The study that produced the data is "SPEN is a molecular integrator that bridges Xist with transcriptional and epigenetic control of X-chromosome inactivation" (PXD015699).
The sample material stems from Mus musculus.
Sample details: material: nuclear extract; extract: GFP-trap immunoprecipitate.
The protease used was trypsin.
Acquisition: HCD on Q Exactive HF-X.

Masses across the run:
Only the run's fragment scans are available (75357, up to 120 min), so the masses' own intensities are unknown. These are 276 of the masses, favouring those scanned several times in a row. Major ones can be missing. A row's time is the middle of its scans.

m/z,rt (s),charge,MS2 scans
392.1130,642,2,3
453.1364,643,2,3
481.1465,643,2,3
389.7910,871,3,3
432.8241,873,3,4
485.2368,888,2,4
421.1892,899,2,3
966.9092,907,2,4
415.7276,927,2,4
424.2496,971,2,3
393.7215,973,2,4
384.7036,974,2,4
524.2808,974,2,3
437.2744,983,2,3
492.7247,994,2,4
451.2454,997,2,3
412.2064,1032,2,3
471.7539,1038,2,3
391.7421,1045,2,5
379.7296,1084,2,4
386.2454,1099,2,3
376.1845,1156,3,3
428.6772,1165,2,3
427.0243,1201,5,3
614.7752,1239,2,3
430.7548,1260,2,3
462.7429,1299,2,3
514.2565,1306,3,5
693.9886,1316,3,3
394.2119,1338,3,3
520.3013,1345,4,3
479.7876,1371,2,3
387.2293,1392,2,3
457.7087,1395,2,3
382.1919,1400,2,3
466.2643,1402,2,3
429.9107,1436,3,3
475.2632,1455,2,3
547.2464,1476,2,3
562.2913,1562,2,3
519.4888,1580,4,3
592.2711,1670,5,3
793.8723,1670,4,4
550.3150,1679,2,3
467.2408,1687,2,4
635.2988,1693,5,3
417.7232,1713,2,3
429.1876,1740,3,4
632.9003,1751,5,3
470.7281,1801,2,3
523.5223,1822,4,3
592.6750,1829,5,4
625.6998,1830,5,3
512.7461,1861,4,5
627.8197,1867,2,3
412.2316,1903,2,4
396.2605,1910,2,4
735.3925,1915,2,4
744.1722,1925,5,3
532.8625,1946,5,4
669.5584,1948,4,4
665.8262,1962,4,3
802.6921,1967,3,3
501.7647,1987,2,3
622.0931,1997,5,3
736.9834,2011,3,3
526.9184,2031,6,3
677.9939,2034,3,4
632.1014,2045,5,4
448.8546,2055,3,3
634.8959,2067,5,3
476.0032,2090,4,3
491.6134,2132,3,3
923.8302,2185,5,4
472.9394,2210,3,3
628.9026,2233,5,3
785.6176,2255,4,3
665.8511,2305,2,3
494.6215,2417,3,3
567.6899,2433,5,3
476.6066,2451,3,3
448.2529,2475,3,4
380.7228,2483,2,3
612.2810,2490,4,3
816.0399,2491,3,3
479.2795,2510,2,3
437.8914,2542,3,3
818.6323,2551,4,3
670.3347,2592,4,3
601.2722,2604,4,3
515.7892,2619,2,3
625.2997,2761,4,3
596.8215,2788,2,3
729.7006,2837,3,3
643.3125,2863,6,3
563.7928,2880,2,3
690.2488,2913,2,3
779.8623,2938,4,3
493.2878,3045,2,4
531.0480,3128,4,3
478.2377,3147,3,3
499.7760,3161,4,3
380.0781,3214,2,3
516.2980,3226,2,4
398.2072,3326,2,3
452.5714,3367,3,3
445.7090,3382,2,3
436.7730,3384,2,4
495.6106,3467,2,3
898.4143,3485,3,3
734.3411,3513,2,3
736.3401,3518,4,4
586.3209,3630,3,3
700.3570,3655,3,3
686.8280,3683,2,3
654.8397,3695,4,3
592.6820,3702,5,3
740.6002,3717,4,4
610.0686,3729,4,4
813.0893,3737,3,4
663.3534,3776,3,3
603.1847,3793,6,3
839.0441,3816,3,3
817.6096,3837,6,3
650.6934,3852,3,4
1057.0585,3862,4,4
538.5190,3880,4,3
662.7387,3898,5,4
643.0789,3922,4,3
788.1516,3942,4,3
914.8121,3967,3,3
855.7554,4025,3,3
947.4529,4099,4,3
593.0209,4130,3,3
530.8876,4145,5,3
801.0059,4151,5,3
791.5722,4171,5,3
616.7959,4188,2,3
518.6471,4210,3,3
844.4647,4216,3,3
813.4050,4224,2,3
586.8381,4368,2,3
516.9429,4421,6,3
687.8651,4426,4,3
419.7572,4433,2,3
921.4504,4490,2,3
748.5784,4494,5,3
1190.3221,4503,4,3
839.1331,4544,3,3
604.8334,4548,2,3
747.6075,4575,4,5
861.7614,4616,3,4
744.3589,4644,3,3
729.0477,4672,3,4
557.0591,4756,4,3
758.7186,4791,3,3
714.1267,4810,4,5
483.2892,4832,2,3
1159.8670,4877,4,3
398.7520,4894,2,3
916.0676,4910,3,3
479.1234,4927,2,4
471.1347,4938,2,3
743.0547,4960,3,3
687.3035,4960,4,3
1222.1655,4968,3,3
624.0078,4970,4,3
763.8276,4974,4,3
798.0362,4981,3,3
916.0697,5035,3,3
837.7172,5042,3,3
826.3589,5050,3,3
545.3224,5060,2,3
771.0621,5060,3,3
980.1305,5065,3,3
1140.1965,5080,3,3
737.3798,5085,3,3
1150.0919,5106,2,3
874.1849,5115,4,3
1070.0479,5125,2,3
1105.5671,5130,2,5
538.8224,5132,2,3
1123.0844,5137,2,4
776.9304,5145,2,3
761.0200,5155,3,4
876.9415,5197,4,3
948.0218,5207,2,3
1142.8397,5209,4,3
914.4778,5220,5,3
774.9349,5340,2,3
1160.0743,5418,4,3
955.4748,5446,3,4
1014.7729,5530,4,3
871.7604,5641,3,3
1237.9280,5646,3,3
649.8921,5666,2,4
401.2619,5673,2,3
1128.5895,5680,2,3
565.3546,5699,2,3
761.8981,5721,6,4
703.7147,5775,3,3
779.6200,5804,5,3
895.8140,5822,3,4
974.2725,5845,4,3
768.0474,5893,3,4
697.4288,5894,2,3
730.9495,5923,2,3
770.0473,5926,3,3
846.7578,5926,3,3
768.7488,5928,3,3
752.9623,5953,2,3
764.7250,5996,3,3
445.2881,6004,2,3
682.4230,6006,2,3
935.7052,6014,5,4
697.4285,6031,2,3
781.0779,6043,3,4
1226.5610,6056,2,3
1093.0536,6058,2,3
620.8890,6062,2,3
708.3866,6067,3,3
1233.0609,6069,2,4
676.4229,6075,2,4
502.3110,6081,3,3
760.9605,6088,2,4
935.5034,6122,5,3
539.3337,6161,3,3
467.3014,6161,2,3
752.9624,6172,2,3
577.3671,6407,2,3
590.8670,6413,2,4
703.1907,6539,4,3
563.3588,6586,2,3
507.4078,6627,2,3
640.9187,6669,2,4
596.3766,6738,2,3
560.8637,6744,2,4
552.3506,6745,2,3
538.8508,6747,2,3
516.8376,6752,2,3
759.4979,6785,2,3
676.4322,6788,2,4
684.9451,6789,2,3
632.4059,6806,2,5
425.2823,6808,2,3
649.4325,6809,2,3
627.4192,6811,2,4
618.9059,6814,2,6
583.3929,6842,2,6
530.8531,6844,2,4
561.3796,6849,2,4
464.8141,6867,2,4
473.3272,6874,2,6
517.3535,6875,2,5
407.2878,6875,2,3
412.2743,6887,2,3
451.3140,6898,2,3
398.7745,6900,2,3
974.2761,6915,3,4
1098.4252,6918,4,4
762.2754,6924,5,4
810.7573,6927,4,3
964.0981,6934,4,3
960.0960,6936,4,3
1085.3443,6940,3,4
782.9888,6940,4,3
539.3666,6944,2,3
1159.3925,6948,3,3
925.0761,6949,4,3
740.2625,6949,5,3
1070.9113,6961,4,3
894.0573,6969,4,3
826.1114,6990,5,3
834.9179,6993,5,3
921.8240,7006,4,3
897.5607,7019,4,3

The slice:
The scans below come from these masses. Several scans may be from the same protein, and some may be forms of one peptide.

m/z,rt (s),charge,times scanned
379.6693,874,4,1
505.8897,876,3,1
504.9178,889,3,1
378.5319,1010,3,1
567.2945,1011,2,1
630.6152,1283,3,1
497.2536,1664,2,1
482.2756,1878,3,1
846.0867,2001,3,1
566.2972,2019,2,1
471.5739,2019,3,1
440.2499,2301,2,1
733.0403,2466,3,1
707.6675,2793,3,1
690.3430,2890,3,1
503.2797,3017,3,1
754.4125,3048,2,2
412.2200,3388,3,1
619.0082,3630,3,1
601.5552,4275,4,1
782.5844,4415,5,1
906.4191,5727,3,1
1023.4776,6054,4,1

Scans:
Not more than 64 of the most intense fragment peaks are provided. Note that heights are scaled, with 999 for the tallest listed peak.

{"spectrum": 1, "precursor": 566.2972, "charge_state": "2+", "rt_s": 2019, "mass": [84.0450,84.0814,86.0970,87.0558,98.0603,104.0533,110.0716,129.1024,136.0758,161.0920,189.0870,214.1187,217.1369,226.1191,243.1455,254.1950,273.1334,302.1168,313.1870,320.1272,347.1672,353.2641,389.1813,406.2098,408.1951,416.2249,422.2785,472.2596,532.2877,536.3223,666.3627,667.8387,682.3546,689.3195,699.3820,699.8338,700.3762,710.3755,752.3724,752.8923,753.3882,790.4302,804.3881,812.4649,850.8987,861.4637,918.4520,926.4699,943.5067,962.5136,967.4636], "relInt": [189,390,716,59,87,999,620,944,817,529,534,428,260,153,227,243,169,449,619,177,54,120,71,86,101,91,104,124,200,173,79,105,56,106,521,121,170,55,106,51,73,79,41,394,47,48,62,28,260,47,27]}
Rank 1: STMLYNKFK
Posterior probability: 0.99
Source protein: PC4 and SFRS1-interacting protein (Psip1, Q99JF8)
Fragment annotation: 84.0814 -> K-NH3 immonium; 86.0970 -> L/I immonium; 87.0558 -> N immonium; 104.0533 -> M immonium; 129.1024 -> y1-H2O+; 136.0758 -> Y immonium; 161.0920 -> a2+; 189.0870 -> b2+; 243.1455 -> NK internal; 302.1168 -> b3-H2O+; 320.1272 -> b3+; 406.2098 -> YNK internal; 408.1951 -> MLY internal; 422.2785 -> y3+; 472.2596 -> y7++; 536.3223 -> y4+; 682.3546 -> y5-NH3+; 699.3820 -> y5+; 812.4649 -> y6+; 943.5067 -> y7+; 967.4636 -> b8-H2O+

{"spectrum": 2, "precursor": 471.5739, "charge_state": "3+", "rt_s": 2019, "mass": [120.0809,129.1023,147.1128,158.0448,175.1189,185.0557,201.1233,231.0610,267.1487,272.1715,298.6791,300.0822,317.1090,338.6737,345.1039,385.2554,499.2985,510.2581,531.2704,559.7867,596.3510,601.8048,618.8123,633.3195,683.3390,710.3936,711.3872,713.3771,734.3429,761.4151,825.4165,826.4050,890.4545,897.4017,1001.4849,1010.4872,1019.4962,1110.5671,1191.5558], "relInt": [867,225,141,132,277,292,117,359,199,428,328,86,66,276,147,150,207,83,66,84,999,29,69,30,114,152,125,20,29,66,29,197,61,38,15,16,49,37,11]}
Rank 1: FFVEESAEKQAK
Posterior probability: 0.99
Source protein: RE1-silencing transcription factor (Rest, Q8VIG1)
Fragment annotation: 120.0809 -> F immonium; 129.1023 -> y1-H2O+; 147.1128 -> y1+; 201.1233 -> y2-NH3+; 267.1487 -> a2+; 510.2581 -> y9++; 559.7867 -> y10++; 633.3195 -> y11++; 761.4151 -> y7+; 890.4545 -> y8+; 1001.4849 -> y9-H2O+; 1019.4962 -> y9+
Probable co-eluting peptide: DDNPNLPR [z=2] - 175.1189 -> y1+; 231.0610 -> b2+; 272.1715 -> y2+; 345.1039 -> b3+; 385.2554 -> y3+; 499.2985 -> y4+; 596.3510 -> y5+; 710.3936 -> y6+; 825.4165 -> y7+

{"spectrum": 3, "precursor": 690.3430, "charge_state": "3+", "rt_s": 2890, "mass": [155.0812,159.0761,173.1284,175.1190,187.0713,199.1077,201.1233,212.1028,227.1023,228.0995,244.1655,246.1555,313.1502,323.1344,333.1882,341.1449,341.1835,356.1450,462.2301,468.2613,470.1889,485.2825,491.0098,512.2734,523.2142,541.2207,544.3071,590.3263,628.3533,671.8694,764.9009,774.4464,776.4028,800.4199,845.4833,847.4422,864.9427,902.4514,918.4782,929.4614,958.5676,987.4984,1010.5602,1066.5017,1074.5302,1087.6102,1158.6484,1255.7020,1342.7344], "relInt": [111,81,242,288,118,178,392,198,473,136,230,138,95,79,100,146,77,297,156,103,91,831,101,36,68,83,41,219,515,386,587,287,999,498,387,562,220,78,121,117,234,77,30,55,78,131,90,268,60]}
Rank 1: GGPEEAGESPAELAALKESAR
Posterior probability: 0.99
Source protein: RE1-silencing transcription factor (Rest, Q8VIG1)
Fragment annotation: 155.0812 -> GP internal; 159.0761 -> SA internal; 175.1190 -> y1+; 187.0713 -> GE internal; 199.1077 -> PE-CO internal; 212.1028 -> b3+; 227.1023 -> PE internal; 246.1555 -> y2+; 313.1502 -> a4+; 323.1344 -> b4-H2O+; 333.1882 -> y3+; 341.1449 -> b4+; 356.1450 -> PEE internal; 462.2301 -> y4+; 470.1889 -> b5+; 523.2142 -> b6-H2O+; 541.2207 -> b6+; 544.3071 -> y10++; 590.3263 -> y5+; 628.3533 -> y12++; 671.8694 -> y13++; 764.9009 -> y15++; 774.4464 -> y7+; 800.4199 -> y16++; 845.4833 -> y8+; 864.9427 -> y17++; 929.4614 -> y18++; 958.5676 -> y9+; 1087.6102 -> y10+; 1158.6484 -> y11+; 1255.7020 -> y12+; 1342.7344 -> y13+

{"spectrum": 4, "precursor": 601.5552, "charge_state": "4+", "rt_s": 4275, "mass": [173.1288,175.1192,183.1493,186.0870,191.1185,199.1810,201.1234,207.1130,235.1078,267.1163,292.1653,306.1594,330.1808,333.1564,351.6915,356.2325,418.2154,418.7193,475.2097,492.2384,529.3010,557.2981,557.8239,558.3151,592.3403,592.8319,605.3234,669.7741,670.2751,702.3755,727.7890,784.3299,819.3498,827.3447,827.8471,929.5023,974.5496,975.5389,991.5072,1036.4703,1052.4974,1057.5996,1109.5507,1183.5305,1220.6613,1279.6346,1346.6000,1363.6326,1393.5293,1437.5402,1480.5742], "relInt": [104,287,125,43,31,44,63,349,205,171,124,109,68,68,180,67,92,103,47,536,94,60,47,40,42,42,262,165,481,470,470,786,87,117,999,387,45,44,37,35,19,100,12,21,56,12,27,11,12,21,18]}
Rank 1: MYKEEGLNAFYKGVAPLWMR
Posterior probability: 0.90
Source protein: Solute carrier family 25 member 3 (Slc25a3, Q8VEM8)
Fragment annotation: 175.1192 -> y1+; 267.1163 -> a2+; 306.1594 -> y2+; 333.1564 -> NAF internal; 351.6915 -> y5++; 475.2097 -> y3-NH3+; 492.2384 -> y3+; 529.3010 -> y9++; 605.3234 -> y4+; 702.3755 -> y5+; 929.5023 -> y8+; 1036.4703 -> b9+; 1057.5996 -> y9+; 1220.6613 -> y10+; 1346.6000 -> b11+

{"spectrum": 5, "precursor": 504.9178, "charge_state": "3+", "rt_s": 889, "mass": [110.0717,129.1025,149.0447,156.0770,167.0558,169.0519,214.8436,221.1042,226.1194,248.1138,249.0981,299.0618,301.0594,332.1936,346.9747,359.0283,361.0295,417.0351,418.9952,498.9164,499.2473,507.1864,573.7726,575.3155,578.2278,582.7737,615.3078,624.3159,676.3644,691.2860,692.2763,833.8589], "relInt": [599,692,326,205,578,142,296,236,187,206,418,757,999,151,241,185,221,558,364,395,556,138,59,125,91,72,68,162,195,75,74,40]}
Rank 1: QHEEANKTKDQGK
Posterior probability: 0.90
Source protein: PC4 and SFRS1-interacting protein (Psip1, Q99JF8)
Fragment annotation: 110.0717 -> H immonium; 129.1025 -> y1-H2O+; 248.1138 -> b2-H2O+; 249.0981 -> b2-NH3+; 332.1936 -> y3+; 498.9164 -> p-H2O+++; 499.2473 -> p-NH3+++; 507.1864 -> b4-NH3+; 575.3155 -> y5+; 578.2278 -> b5-NH3+; 582.7737 -> b10-NH3++; 615.3078 -> y11-H2O++; 624.3159 -> y11++; 676.3644 -> y6+; 691.2860 -> b6-H2O+; 692.2763 -> b6-NH3+

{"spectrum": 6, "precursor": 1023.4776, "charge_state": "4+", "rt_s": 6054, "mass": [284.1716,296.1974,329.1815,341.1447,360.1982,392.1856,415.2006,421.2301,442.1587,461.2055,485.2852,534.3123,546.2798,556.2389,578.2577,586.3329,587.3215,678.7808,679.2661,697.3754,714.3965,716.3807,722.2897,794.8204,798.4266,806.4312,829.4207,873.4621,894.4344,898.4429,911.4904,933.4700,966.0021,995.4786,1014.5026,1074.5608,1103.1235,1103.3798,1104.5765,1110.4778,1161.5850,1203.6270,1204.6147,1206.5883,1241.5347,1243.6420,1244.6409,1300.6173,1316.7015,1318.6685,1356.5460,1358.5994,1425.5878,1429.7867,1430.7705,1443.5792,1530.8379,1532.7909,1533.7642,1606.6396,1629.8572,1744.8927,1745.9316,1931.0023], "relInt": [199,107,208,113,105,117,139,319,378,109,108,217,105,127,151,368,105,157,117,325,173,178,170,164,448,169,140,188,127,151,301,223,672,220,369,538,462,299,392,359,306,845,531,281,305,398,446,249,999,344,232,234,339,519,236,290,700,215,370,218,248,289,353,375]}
Rank 1: SLQEQNSHDAMDSYYDYIWDVTILEYLTYLHHK
Posterior probability: 0.99
Source protein: Integrator complex subunit 8 (Ints8, Q80V86)
Fragment annotation: 284.1716 -> y2+; 329.1815 -> b3+; 421.2301 -> y3+; 442.1587 -> YYD internal; 534.3123 -> y4+; 578.2577 -> DYIW internal; 678.7808 -> b12++; 697.3754 -> y5+; 722.2897 -> b13++; 794.8204 -> b14-H2O++; 798.4266 -> y6+; 966.0021 -> y15++; 1074.5608 -> y8+; 1110.4778 -> b10+; 1161.5850 -> y18++; 1203.6270 -> y9+; 1241.5347 -> b11+; 1316.7015 -> y10+; 1356.5460 -> b12+; 1425.5878 -> b13-H2O+; 1429.7867 -> y11+; 1443.5792 -> b13+; 1530.8379 -> y12+; 1606.6396 -> b14+; 1744.8927 -> y14+; 1931.0023 -> y15+

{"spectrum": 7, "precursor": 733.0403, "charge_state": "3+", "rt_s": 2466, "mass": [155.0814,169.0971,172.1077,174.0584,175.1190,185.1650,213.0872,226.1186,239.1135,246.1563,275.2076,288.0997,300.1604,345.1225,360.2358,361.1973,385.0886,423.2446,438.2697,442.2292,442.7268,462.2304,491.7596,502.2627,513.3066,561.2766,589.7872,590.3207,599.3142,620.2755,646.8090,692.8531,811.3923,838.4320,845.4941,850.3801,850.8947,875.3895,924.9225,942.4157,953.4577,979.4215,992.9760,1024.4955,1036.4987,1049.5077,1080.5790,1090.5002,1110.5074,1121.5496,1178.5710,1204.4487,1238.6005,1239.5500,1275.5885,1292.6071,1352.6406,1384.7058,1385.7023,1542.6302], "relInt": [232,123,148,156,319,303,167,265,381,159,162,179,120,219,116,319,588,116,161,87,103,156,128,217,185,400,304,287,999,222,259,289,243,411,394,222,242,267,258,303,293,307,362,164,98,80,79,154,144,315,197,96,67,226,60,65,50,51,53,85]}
Compared with scan 3, the neutral mass is about 128.09 Da heavier. Recurring here: scan 3's y1+, y2+, y4+ and y5+.
Rank 1: KGGPEEAGESPAELAALKESAR
Posterior probability: 0.90
Source protein: RE1-silencing transcription factor (Rest, Q8VIG1)
Fragment annotation: 169.0971 -> b2-NH3+; 175.1190 -> y1+; 226.1186 -> b3-NH3+; 246.1563 -> y2+; 423.2446 -> y8++; 462.2304 -> y4+; 590.3207 -> y5+; 620.2755 -> b13++; 942.4157 -> b10+; 1110.5074 -> b12+; 1239.5500 -> b13+; 1352.6406 -> b14+

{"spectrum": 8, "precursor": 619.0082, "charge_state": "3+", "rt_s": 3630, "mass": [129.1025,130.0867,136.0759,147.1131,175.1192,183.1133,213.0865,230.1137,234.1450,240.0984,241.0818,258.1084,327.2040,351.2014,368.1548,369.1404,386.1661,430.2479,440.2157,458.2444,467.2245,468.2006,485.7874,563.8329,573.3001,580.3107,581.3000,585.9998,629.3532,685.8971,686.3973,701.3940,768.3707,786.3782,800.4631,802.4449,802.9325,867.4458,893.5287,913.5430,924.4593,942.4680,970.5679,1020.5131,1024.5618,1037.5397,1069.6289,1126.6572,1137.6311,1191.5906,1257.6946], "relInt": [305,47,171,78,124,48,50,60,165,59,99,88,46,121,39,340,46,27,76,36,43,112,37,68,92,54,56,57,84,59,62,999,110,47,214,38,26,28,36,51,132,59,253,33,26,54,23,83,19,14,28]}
Rank 1: QEQVLMGVGLVPVRDSK
Posterior probability: 0.99
Source protein: RE1-silencing transcription factor (Rest, Q8VIG1)
Fragment annotation: 129.1025 -> y1-H2O+; 130.0867 -> y1-NH3+; 147.1131 -> y1+; 230.1137 -> a2+; 234.1450 -> y2+; 240.0984 -> b2-H2O+; 241.0818 -> b2-NH3+; 258.1084 -> b2+; 327.2040 -> GVGL internal; 351.2014 -> y6++; 368.1548 -> b3-H2O+; 369.1404 -> b3-NH3+; 386.1661 -> b3+; 467.2245 -> b4-H2O+; 485.7874 -> y9++; 563.8329 -> y11++; 580.3107 -> b5-H2O+; 629.3532 -> y12++; 685.8971 -> y13++; 686.3973 -> y13++ isotope; 701.3940 -> y6+; 768.3707 -> b7-H2O+; 786.3782 -> b7+; 800.4631 -> y7+; 802.9325 -> b15-NH3++; 867.4458 -> b8-H2O+; 913.5430 -> y8+; 924.4593 -> b9-H2O+; 942.4680 -> b9+; 970.5679 -> y9+; 1037.5397 -> b10-H2O+; 1069.6289 -> y10+; 1126.6572 -> y11+; 1257.6946 -> y12+

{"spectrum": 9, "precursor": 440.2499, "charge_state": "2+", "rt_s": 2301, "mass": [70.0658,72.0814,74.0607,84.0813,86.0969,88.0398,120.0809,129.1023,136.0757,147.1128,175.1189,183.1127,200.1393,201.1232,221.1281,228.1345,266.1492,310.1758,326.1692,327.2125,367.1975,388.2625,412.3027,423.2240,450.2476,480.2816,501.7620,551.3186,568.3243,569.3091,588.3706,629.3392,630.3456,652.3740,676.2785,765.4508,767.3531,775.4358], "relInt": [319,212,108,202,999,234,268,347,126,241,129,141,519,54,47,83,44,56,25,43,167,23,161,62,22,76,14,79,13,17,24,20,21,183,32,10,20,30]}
Rank 1: NLTAIGYK
Posterior probability: 0.95
Source protein: Predicted gene 17067 (Gm17067, E9Q6S4)
Fragment annotation: 74.0607 -> T immonium; 84.0813 -> K-NH3 immonium; 86.0969 -> L/I immonium; 129.1023 -> y1-H2O+; 136.0757 -> Y immonium; 147.1128 -> y1+; 200.1393 -> a2+; 228.1345 -> b2+; 310.1758 -> y2+; 367.1975 -> y3+; 480.2816 -> y4+; 551.3186 -> y5+; 765.4508 -> y7+

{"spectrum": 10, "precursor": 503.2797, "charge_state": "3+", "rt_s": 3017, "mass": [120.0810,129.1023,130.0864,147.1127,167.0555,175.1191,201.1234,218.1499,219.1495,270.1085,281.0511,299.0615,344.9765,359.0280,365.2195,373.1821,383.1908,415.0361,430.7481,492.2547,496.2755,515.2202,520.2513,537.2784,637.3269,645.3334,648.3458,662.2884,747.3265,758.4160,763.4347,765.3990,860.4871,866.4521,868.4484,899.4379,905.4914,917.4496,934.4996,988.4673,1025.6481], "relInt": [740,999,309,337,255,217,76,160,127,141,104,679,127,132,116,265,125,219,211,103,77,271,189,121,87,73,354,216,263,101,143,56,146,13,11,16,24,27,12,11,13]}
Rank 1: TRDFKPGDLIFAK
Posterior probability: 0.99
Source protein: PC4 and SFRS1-interacting protein (Psip1, Q99JF8)
Fragment annotation: 120.0810 -> F immonium; 129.1023 -> y1-H2O+; 130.0864 -> y1-NH3+; 147.1127 -> y1+; 201.1234 -> y2-NH3+; 218.1499 -> y2+; 270.1085 -> PGD internal; 365.2195 -> y3+; 373.1821 -> b3+; 383.1908 -> PGDL internal; 430.7481 -> y8++; 492.2547 -> a4+; 496.2755 -> PGDLI internal; 520.2513 -> b4+; 637.3269 -> b11-NH3++; 648.3458 -> b5+; 763.4347 -> y7+; 860.4871 -> y8+; 899.4379 -> b8-H2O+; 917.4496 -> b8+

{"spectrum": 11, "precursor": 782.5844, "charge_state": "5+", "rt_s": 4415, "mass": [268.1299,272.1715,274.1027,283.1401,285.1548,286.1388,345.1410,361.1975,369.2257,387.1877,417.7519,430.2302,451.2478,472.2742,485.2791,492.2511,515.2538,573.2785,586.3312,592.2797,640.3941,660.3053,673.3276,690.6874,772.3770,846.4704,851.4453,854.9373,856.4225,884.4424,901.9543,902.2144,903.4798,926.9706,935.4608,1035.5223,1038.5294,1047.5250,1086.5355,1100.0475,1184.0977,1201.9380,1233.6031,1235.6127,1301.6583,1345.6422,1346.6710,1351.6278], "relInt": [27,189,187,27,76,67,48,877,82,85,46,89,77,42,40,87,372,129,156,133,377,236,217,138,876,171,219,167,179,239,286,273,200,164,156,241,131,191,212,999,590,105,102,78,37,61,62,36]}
Rank 1: unassigned

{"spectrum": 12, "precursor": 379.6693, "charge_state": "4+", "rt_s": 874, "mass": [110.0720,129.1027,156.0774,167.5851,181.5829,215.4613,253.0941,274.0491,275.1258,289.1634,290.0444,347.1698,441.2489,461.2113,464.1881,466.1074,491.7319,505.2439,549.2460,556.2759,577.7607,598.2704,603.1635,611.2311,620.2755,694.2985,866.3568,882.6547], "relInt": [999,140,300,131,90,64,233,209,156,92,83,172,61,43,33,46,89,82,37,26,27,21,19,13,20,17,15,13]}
Rank 1: HSHGDGGNRHGDGGR
Posterior probability: 0.90
Source protein: ATP-dependent RNA helicase DDX42 (Ddx42, Q810A7)
Fragment annotation: 110.0720 -> H immonium; 181.5829 -> b3++; 289.1634 -> y3+; 461.2113 -> y5+; 491.7319 -> y10++; 549.2460 -> y11++; 577.7607 -> y12++; 598.2704 -> y6+

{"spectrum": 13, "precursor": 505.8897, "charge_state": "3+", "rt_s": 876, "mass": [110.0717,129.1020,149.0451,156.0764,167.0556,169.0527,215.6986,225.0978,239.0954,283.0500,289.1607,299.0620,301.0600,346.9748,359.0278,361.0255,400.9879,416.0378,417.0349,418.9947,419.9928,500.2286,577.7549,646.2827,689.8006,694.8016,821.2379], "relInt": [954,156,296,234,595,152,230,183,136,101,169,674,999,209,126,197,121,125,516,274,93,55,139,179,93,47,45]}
Rank 1: HSHGDGGNRHGDGGR
Posterior probability: 0.90
Source protein: ATP-dependent RNA helicase DDX42 (Ddx42, Q810A7)
Fragment annotation: 110.0717 -> H immonium; 225.0978 -> b2+; 289.1607 -> y3+; 577.7549 -> y12++; 646.2827 -> y13++; 689.8006 -> y14++

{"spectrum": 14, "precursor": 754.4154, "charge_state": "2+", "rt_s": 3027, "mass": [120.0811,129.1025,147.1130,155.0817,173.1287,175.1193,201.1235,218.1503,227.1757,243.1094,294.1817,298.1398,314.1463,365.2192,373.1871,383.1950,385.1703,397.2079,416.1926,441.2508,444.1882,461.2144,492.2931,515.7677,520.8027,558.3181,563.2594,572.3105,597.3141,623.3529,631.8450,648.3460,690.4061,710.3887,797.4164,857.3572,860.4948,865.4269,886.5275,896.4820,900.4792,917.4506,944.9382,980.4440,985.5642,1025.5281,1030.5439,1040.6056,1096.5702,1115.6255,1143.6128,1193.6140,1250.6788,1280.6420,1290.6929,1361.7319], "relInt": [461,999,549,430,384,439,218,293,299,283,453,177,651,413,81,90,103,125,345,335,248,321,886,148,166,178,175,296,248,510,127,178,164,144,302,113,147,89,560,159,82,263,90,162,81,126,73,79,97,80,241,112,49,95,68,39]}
Same neutral mass as scan 10, at another charge and at about the same time. The peaks in common include that scan's b3+, b5+, b8+, y1+, y2+, y3+ and y8+.
Rank 1: TRDFKPGDLIFAK
Posterior probability: 0.99
Source protein: PC4 and SFRS1-interacting protein (Psip1, Q99JF8)
Fragment annotation: 120.0811 -> F immonium; 129.1025 -> y1-H2O+; 147.1130 -> y1+; 201.1235 -> y2-NH3+; 218.1503 -> y2+; 365.2192 -> y3+; 373.1871 -> b3+; 383.1950 -> PGDL internal; 515.7677 -> b9++; 572.3105 -> b10++; 648.3460 -> b5+; 860.4948 -> y8+; 917.4506 -> b8+; 1030.5439 -> b9+; 1115.6255 -> a10+; 1143.6128 -> b10+; 1250.6788 -> y11+; 1290.6929 -> b11+; 1361.7319 -> b12+

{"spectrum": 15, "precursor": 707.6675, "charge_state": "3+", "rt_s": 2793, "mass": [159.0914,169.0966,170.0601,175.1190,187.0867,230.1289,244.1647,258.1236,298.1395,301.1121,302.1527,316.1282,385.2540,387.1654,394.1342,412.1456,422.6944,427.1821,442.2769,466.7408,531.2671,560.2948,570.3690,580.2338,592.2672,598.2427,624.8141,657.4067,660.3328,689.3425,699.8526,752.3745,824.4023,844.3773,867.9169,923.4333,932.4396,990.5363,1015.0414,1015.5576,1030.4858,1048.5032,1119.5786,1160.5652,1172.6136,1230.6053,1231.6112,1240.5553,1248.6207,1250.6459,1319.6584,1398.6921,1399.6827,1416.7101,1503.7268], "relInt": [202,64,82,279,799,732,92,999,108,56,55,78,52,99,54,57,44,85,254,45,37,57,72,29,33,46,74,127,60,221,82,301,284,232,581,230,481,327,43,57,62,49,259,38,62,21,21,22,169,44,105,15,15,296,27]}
Rank 1: AWESGSSPAEEGEFSKGPIR
Posterior probability: 0.99
Source protein: RE1-silencing transcription factor (Rest, Q8VIG1)
Fragment annotation: 159.0914 -> W immonium; 169.0966 -> PA internal; 175.1190 -> y1+; 230.1289 -> a2+; 258.1236 -> b2+; 298.1395 -> PAE internal; 316.1282 -> WE internal; 385.2540 -> y3+; 387.1654 -> b3+; 427.1821 -> PAEE internal; 442.2769 -> y4+; 560.2948 -> y10++; 570.3690 -> y5+; 624.8141 -> y11++; 657.4067 -> y6+; 660.3328 -> y12++; 699.8526 -> y13-H2O++; 752.3745 -> y14++; 824.4023 -> y16++; 867.9169 -> y17++; 923.4333 -> y18-H2O++; 932.4396 -> y18++; 990.5363 -> y9+; 1119.5786 -> y10+; 1230.6053 -> y11-H2O+; 1231.6112 -> y11-H2O+ isotope; 1248.6207 -> y11+; 1319.6584 -> y12+; 1398.6921 -> y13-H2O+; 1399.6827 -> y13-NH3+; 1416.7101 -> y13+

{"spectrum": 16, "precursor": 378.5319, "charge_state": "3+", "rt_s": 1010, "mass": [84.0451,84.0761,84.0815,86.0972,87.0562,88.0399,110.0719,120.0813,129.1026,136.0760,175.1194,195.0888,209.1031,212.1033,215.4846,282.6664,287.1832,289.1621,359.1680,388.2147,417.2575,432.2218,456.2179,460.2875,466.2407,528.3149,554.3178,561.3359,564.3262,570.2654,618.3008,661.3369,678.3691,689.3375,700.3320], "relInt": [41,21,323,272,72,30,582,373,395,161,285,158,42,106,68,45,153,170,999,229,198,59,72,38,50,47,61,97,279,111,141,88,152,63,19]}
Rank 1: RSDPNFKNR
Posterior probability: 0.99
Source protein: Mitochondrial import receptor subunit TOM20 homolog (Tomm20, Q9DCC8)
Fragment annotation: 84.0815 -> K-NH3 immonium; 87.0562 -> N immonium; 88.0399 -> D immonium; 120.0813 -> F immonium; 175.1194 -> y1+; 212.1033 -> PN internal; 282.6664 -> y4++; 289.1621 -> y2+; 359.1680 -> b3+; 388.2147 -> y6++; 417.2575 -> y3+; 456.2179 -> b4+; 564.3262 -> y4+; 570.2654 -> b5+; 661.3369 -> y5-NH3+; 678.3691 -> y5+

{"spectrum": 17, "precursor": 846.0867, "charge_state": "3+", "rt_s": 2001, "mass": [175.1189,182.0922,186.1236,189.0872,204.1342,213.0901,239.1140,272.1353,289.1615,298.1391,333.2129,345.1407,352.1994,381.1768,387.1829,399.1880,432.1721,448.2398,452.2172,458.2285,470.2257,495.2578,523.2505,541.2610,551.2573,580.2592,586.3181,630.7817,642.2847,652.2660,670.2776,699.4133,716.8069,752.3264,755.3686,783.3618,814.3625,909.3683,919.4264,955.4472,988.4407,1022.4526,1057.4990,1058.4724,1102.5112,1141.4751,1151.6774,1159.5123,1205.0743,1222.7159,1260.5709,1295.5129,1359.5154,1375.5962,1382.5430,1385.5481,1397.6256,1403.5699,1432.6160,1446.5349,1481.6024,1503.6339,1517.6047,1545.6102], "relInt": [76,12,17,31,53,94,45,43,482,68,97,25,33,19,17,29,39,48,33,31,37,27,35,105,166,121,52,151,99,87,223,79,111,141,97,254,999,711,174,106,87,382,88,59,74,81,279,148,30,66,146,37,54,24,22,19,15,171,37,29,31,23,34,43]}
Rank 1: KEEAKLPQQSHSAFGAASSSSGFGK
Posterior probability: 0.90
Source protein: ATP-dependent RNA helicase DDX42 (Ddx42, Q810A7)
Fragment annotation: 186.1236 -> y2-H2O+; 204.1342 -> y2+; 387.1829 -> b3+; 458.2285 -> b4+; 495.2578 -> y5+; 586.3181 -> b5+; 699.4133 -> b6+; 919.4264 -> y19++; 955.4472 -> y11+; 1102.5112 -> y12+; 1260.5709 -> y14+; 1397.6256 -> y15+

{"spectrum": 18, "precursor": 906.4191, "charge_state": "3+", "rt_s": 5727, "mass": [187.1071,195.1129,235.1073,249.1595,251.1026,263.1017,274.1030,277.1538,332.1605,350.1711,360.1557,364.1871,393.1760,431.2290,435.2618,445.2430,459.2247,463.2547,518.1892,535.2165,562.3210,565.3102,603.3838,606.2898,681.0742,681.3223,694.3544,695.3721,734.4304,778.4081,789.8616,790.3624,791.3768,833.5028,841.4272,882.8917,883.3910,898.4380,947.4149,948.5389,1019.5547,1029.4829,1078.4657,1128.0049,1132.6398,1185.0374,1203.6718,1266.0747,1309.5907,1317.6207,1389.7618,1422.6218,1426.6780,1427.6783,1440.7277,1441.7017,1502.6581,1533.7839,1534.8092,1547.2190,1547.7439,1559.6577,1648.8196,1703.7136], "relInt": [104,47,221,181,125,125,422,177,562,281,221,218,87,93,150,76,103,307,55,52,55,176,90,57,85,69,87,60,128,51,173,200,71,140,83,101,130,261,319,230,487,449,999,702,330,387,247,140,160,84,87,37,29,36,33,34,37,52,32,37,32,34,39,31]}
Rank 1: VSYLVFDEADRMFDMGFEYQVR
Posterior probability: 0.99
Source protein: ATP-dependent RNA helicase DDX42 (Ddx42, Q810A7)
Fragment annotation: 187.1071 -> b2+; 235.1073 -> FD-CO internal; 249.1595 -> YL-CO internal; 251.1026 -> SY internal; 263.1017 -> FD internal; 277.1538 -> YL internal; 332.1605 -> b3-H2O+; 350.1711 -> b3+; 364.1871 -> SYL internal; 435.2618 -> a4+; 445.2430 -> b4-H2O+; 463.2547 -> b4+; 562.3210 -> b5+; 565.3102 -> y4+; 694.3544 -> y5+; 789.8616 -> y12++; 790.3624 -> y12++ isotope; 841.4272 -> y6+; 882.8917 -> y14++; 883.3910 -> y14++ isotope; 898.4380 -> y7+; 947.4149 -> y15++; 1029.4829 -> y8+; 1078.4657 -> y17++; 1128.0049 -> y18++; 1266.0747 -> y20++; 1309.5907 -> y21++; 1422.6218 -> y11+; 1426.6780 -> b12+; 1427.6783 -> b12+ isotope

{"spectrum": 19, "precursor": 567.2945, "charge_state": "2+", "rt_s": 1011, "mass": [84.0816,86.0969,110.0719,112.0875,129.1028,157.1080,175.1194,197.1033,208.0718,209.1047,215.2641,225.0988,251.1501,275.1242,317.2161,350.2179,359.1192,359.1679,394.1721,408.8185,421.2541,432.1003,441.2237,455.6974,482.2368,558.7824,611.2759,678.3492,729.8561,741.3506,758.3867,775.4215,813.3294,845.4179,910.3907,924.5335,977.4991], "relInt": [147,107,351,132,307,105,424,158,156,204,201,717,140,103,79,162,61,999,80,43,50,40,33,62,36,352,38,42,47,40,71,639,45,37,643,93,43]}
Rank 1: RSDPNFKNR
Posterior probability: 0.95
Source protein: Mitochondrial import receptor subunit TOM20 homolog (Tomm20, Q9DCC8)
Fragment annotation: 84.0816 -> K-NH3 immonium; 112.0875 -> R-NH3 immonium; 157.1080 -> y1-H2O+; 175.1194 -> y1+; 359.1679 -> b3+; 558.7824 -> p-NH3++; 775.4215 -> y6+

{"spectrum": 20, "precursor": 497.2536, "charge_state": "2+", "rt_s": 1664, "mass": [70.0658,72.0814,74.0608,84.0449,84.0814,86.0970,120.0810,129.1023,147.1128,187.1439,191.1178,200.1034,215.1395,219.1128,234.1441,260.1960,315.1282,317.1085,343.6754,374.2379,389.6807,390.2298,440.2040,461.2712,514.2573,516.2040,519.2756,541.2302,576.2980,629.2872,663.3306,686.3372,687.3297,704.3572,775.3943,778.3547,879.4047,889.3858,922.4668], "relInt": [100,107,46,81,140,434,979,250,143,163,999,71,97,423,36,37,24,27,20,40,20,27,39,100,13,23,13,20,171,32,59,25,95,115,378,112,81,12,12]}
Rank 1: AFAQDSNLK
Posterior probability: 0.99
Source protein: Predicted gene 17067 (Gm17067, E9Q6S4)
Fragment annotation: 84.0449 -> Q-NH3 immonium; 84.0814 -> K-NH3 immonium; 86.0970 -> L/I immonium; 120.0810 -> F immonium; 129.1023 -> y1-H2O+; 147.1128 -> y1+; 191.1178 -> a2+; 200.1034 -> AQ internal; 219.1128 -> b2+; 260.1960 -> y2+; 315.1282 -> AQD internal; 317.1085 -> DSN internal; 343.6754 -> y6-H2O++; 374.2379 -> y3+; 461.2712 -> y4+; 516.2040 -> b5-NH3+; 576.2980 -> y5+; 687.3297 -> y6-NH3+; 704.3572 -> y6+; 775.3943 -> y7+; 922.4668 -> y8+

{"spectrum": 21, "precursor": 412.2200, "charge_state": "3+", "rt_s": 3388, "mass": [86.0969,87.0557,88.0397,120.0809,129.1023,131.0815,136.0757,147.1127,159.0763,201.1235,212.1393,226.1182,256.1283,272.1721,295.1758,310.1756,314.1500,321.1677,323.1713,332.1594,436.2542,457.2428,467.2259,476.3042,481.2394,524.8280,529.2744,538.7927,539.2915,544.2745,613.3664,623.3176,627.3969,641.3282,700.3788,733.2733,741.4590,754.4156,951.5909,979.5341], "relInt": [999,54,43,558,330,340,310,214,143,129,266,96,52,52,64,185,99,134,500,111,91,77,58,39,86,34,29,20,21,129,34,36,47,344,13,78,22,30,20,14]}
Rank 1: SAPPQLPSFYK
Posterior probability: 0.99
Source protein: ATP-dependent RNA helicase DDX42 (Ddx42, Q810A7)
Fragment annotation: 86.0969 -> L/I immonium; 120.0809 -> F immonium; 129.1023 -> y1-H2O+; 131.0815 -> a2+; 136.0757 -> Y immonium; 147.1127 -> y1+; 159.0763 -> b2+; 226.1182 -> PQ internal; 256.1283 -> b3+; 310.1756 -> y2+; 314.1500 -> PSF-H2O internal; 321.1677 -> y5++; 323.1713 -> PPQ internal; 332.1594 -> PSF internal; 436.2542 -> PPQL internal; 457.2428 -> y3+; 481.2394 -> b5+; 538.7927 -> y9++; 539.2915 -> y9++ isotope; 544.2745 -> y4+; 623.3176 -> y5-H2O+; 641.3282 -> y5+; 754.4156 -> y6+

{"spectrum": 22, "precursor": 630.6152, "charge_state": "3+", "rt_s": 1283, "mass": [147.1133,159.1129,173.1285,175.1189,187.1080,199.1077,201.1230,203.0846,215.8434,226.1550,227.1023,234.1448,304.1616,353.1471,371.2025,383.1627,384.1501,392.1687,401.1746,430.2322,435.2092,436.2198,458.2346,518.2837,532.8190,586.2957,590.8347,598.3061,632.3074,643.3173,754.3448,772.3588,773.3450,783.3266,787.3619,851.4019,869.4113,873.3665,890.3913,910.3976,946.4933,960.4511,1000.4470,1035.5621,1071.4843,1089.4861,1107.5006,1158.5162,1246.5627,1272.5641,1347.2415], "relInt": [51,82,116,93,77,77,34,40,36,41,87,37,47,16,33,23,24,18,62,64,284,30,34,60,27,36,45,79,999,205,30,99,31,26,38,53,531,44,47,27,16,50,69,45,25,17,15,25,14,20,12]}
Rank 1: VSSSEQNSAMPEGGASHSK
Posterior probability: 0.99
Source protein: RE1-silencing transcription factor (Rest, Q8VIG1)
Fragment annotation: 147.1133 -> y1+; 159.1129 -> a2+; 187.1080 -> b2+; 199.1077 -> PE-CO internal; 203.0846 -> AM internal; 227.1023 -> PE internal; 234.1448 -> y2+; 371.2025 -> y3+; 401.1746 -> QNSA internal; 435.2092 -> y9++; 458.2346 -> y4+; 586.2957 -> y6+; 643.3173 -> y7+; 754.3448 -> y8-H2O+; 772.3588 -> y8+; 851.4019 -> y9-H2O+; 869.4113 -> y9+; 873.3665 -> b9-NH3+; 890.3913 -> b9+; 1000.4470 -> y10+; 1071.4843 -> y11+; 1158.5162 -> y12+; 1272.5641 -> y13+

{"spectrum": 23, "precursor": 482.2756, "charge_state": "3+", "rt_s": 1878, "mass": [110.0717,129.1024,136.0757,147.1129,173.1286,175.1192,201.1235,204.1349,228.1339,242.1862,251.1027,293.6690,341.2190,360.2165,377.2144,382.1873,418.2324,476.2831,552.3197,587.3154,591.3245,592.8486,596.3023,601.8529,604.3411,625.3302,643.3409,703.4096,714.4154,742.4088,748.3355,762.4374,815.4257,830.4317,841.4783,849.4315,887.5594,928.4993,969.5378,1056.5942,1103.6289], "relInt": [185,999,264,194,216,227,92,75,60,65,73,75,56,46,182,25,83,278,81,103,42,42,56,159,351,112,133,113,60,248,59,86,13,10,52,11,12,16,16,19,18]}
Rank 1: KPGSSVSVVQVTTR
Posterior probability: 0.90
Source protein: RE1-silencing transcription factor (Rest, Q8VIG1)
Fragment annotation: 175.1192 -> y1+; 293.6690 -> y5-H2O++; 377.2144 -> y3+; 476.2831 -> y4+; 587.3154 -> y5-NH3+; 604.3411 -> y5+; 625.3302 -> b7-H2O+; 643.3409 -> b7+; 703.4096 -> y6+; 714.4154 -> a8+; 742.4088 -> b8+; 841.4783 -> b9+; 969.5378 -> b10+

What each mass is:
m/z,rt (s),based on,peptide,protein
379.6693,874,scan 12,HSHGDGGNRHGDGGR,Ddx42
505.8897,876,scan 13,HSHGDGGNRHGDGGR,Ddx42
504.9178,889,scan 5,QHEEANKTKDQGK,Psip1
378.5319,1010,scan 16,RSDPNFKNR,Tomm20
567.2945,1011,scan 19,RSDPNFKNR,Tomm20
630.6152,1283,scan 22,VSSSEQNSAMPEGGASHSK,Rest
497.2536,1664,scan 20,AFAQDSNLK,Predicted gene 17067 (E9Q6S4)
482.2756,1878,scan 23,KPGSSVSVVQVTTR,Rest
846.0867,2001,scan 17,KEEAKLPQQSHSAFGAASSSSGFGK,Ddx42
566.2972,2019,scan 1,STMLYNKFK,Psip1
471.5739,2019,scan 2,FFVEESAEKQAK,Rest
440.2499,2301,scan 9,NLTAIGYK,Predicted gene 17067 (E9Q6S4)
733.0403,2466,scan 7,KGGPEEAGESPAELAALKESAR,Rest
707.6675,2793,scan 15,AWESGSSPAEEGEFSKGPIR,Rest
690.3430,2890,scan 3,GGPEEAGESPAELAALKESAR,Rest
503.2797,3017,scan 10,TRDFKPGDLIFAK,Psip1
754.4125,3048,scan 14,TRDFKPGDLIFAK,Psip1
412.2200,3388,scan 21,SAPPQLPSFYK,Ddx42
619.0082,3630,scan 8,QEQVLMGVGLVPVRDSK,Rest
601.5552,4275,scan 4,MYKEEGLNAFYKGVAPLWMR,Slc25a3
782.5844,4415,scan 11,no label,-
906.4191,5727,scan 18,VSYLVFDEADRMFDMGFEYQVR,Ddx42
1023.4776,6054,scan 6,SLQEQNSHDAMDSYYDYIWDVTILEYLTYLHHK,Ints8

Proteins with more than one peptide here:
- Scans 1, 5, 10 and 14: 3 peptides of PC4 and SFRS1-interacting protein (Psip1, Q99JF8). These scans cover residues 2-14, 414-422 and 447-459 of its 528 residues.
- Scans 2, 3, 7, 8, 15, 22 and 23: 7 peptides of RE1-silencing transcription factor (Rest, Q8VIG1). These scans cover residues 181-212, 474-487, 816-832 and 879-919 of its 1082 residues.
- Scans 9 and 20: 2 peptides of Predicted gene 17067 (Gm17067, E9Q6S4). These scans cover residues 39-46 and 251-259 of its 354 residues.
- Scans 12, 13, 17, 18 and 21: 4 peptides of ATP-dependent RNA helicase DDX42 (Ddx42, Q810A7). These scans cover residues 26-61, 401-422 and 820-834 of its 929 residues.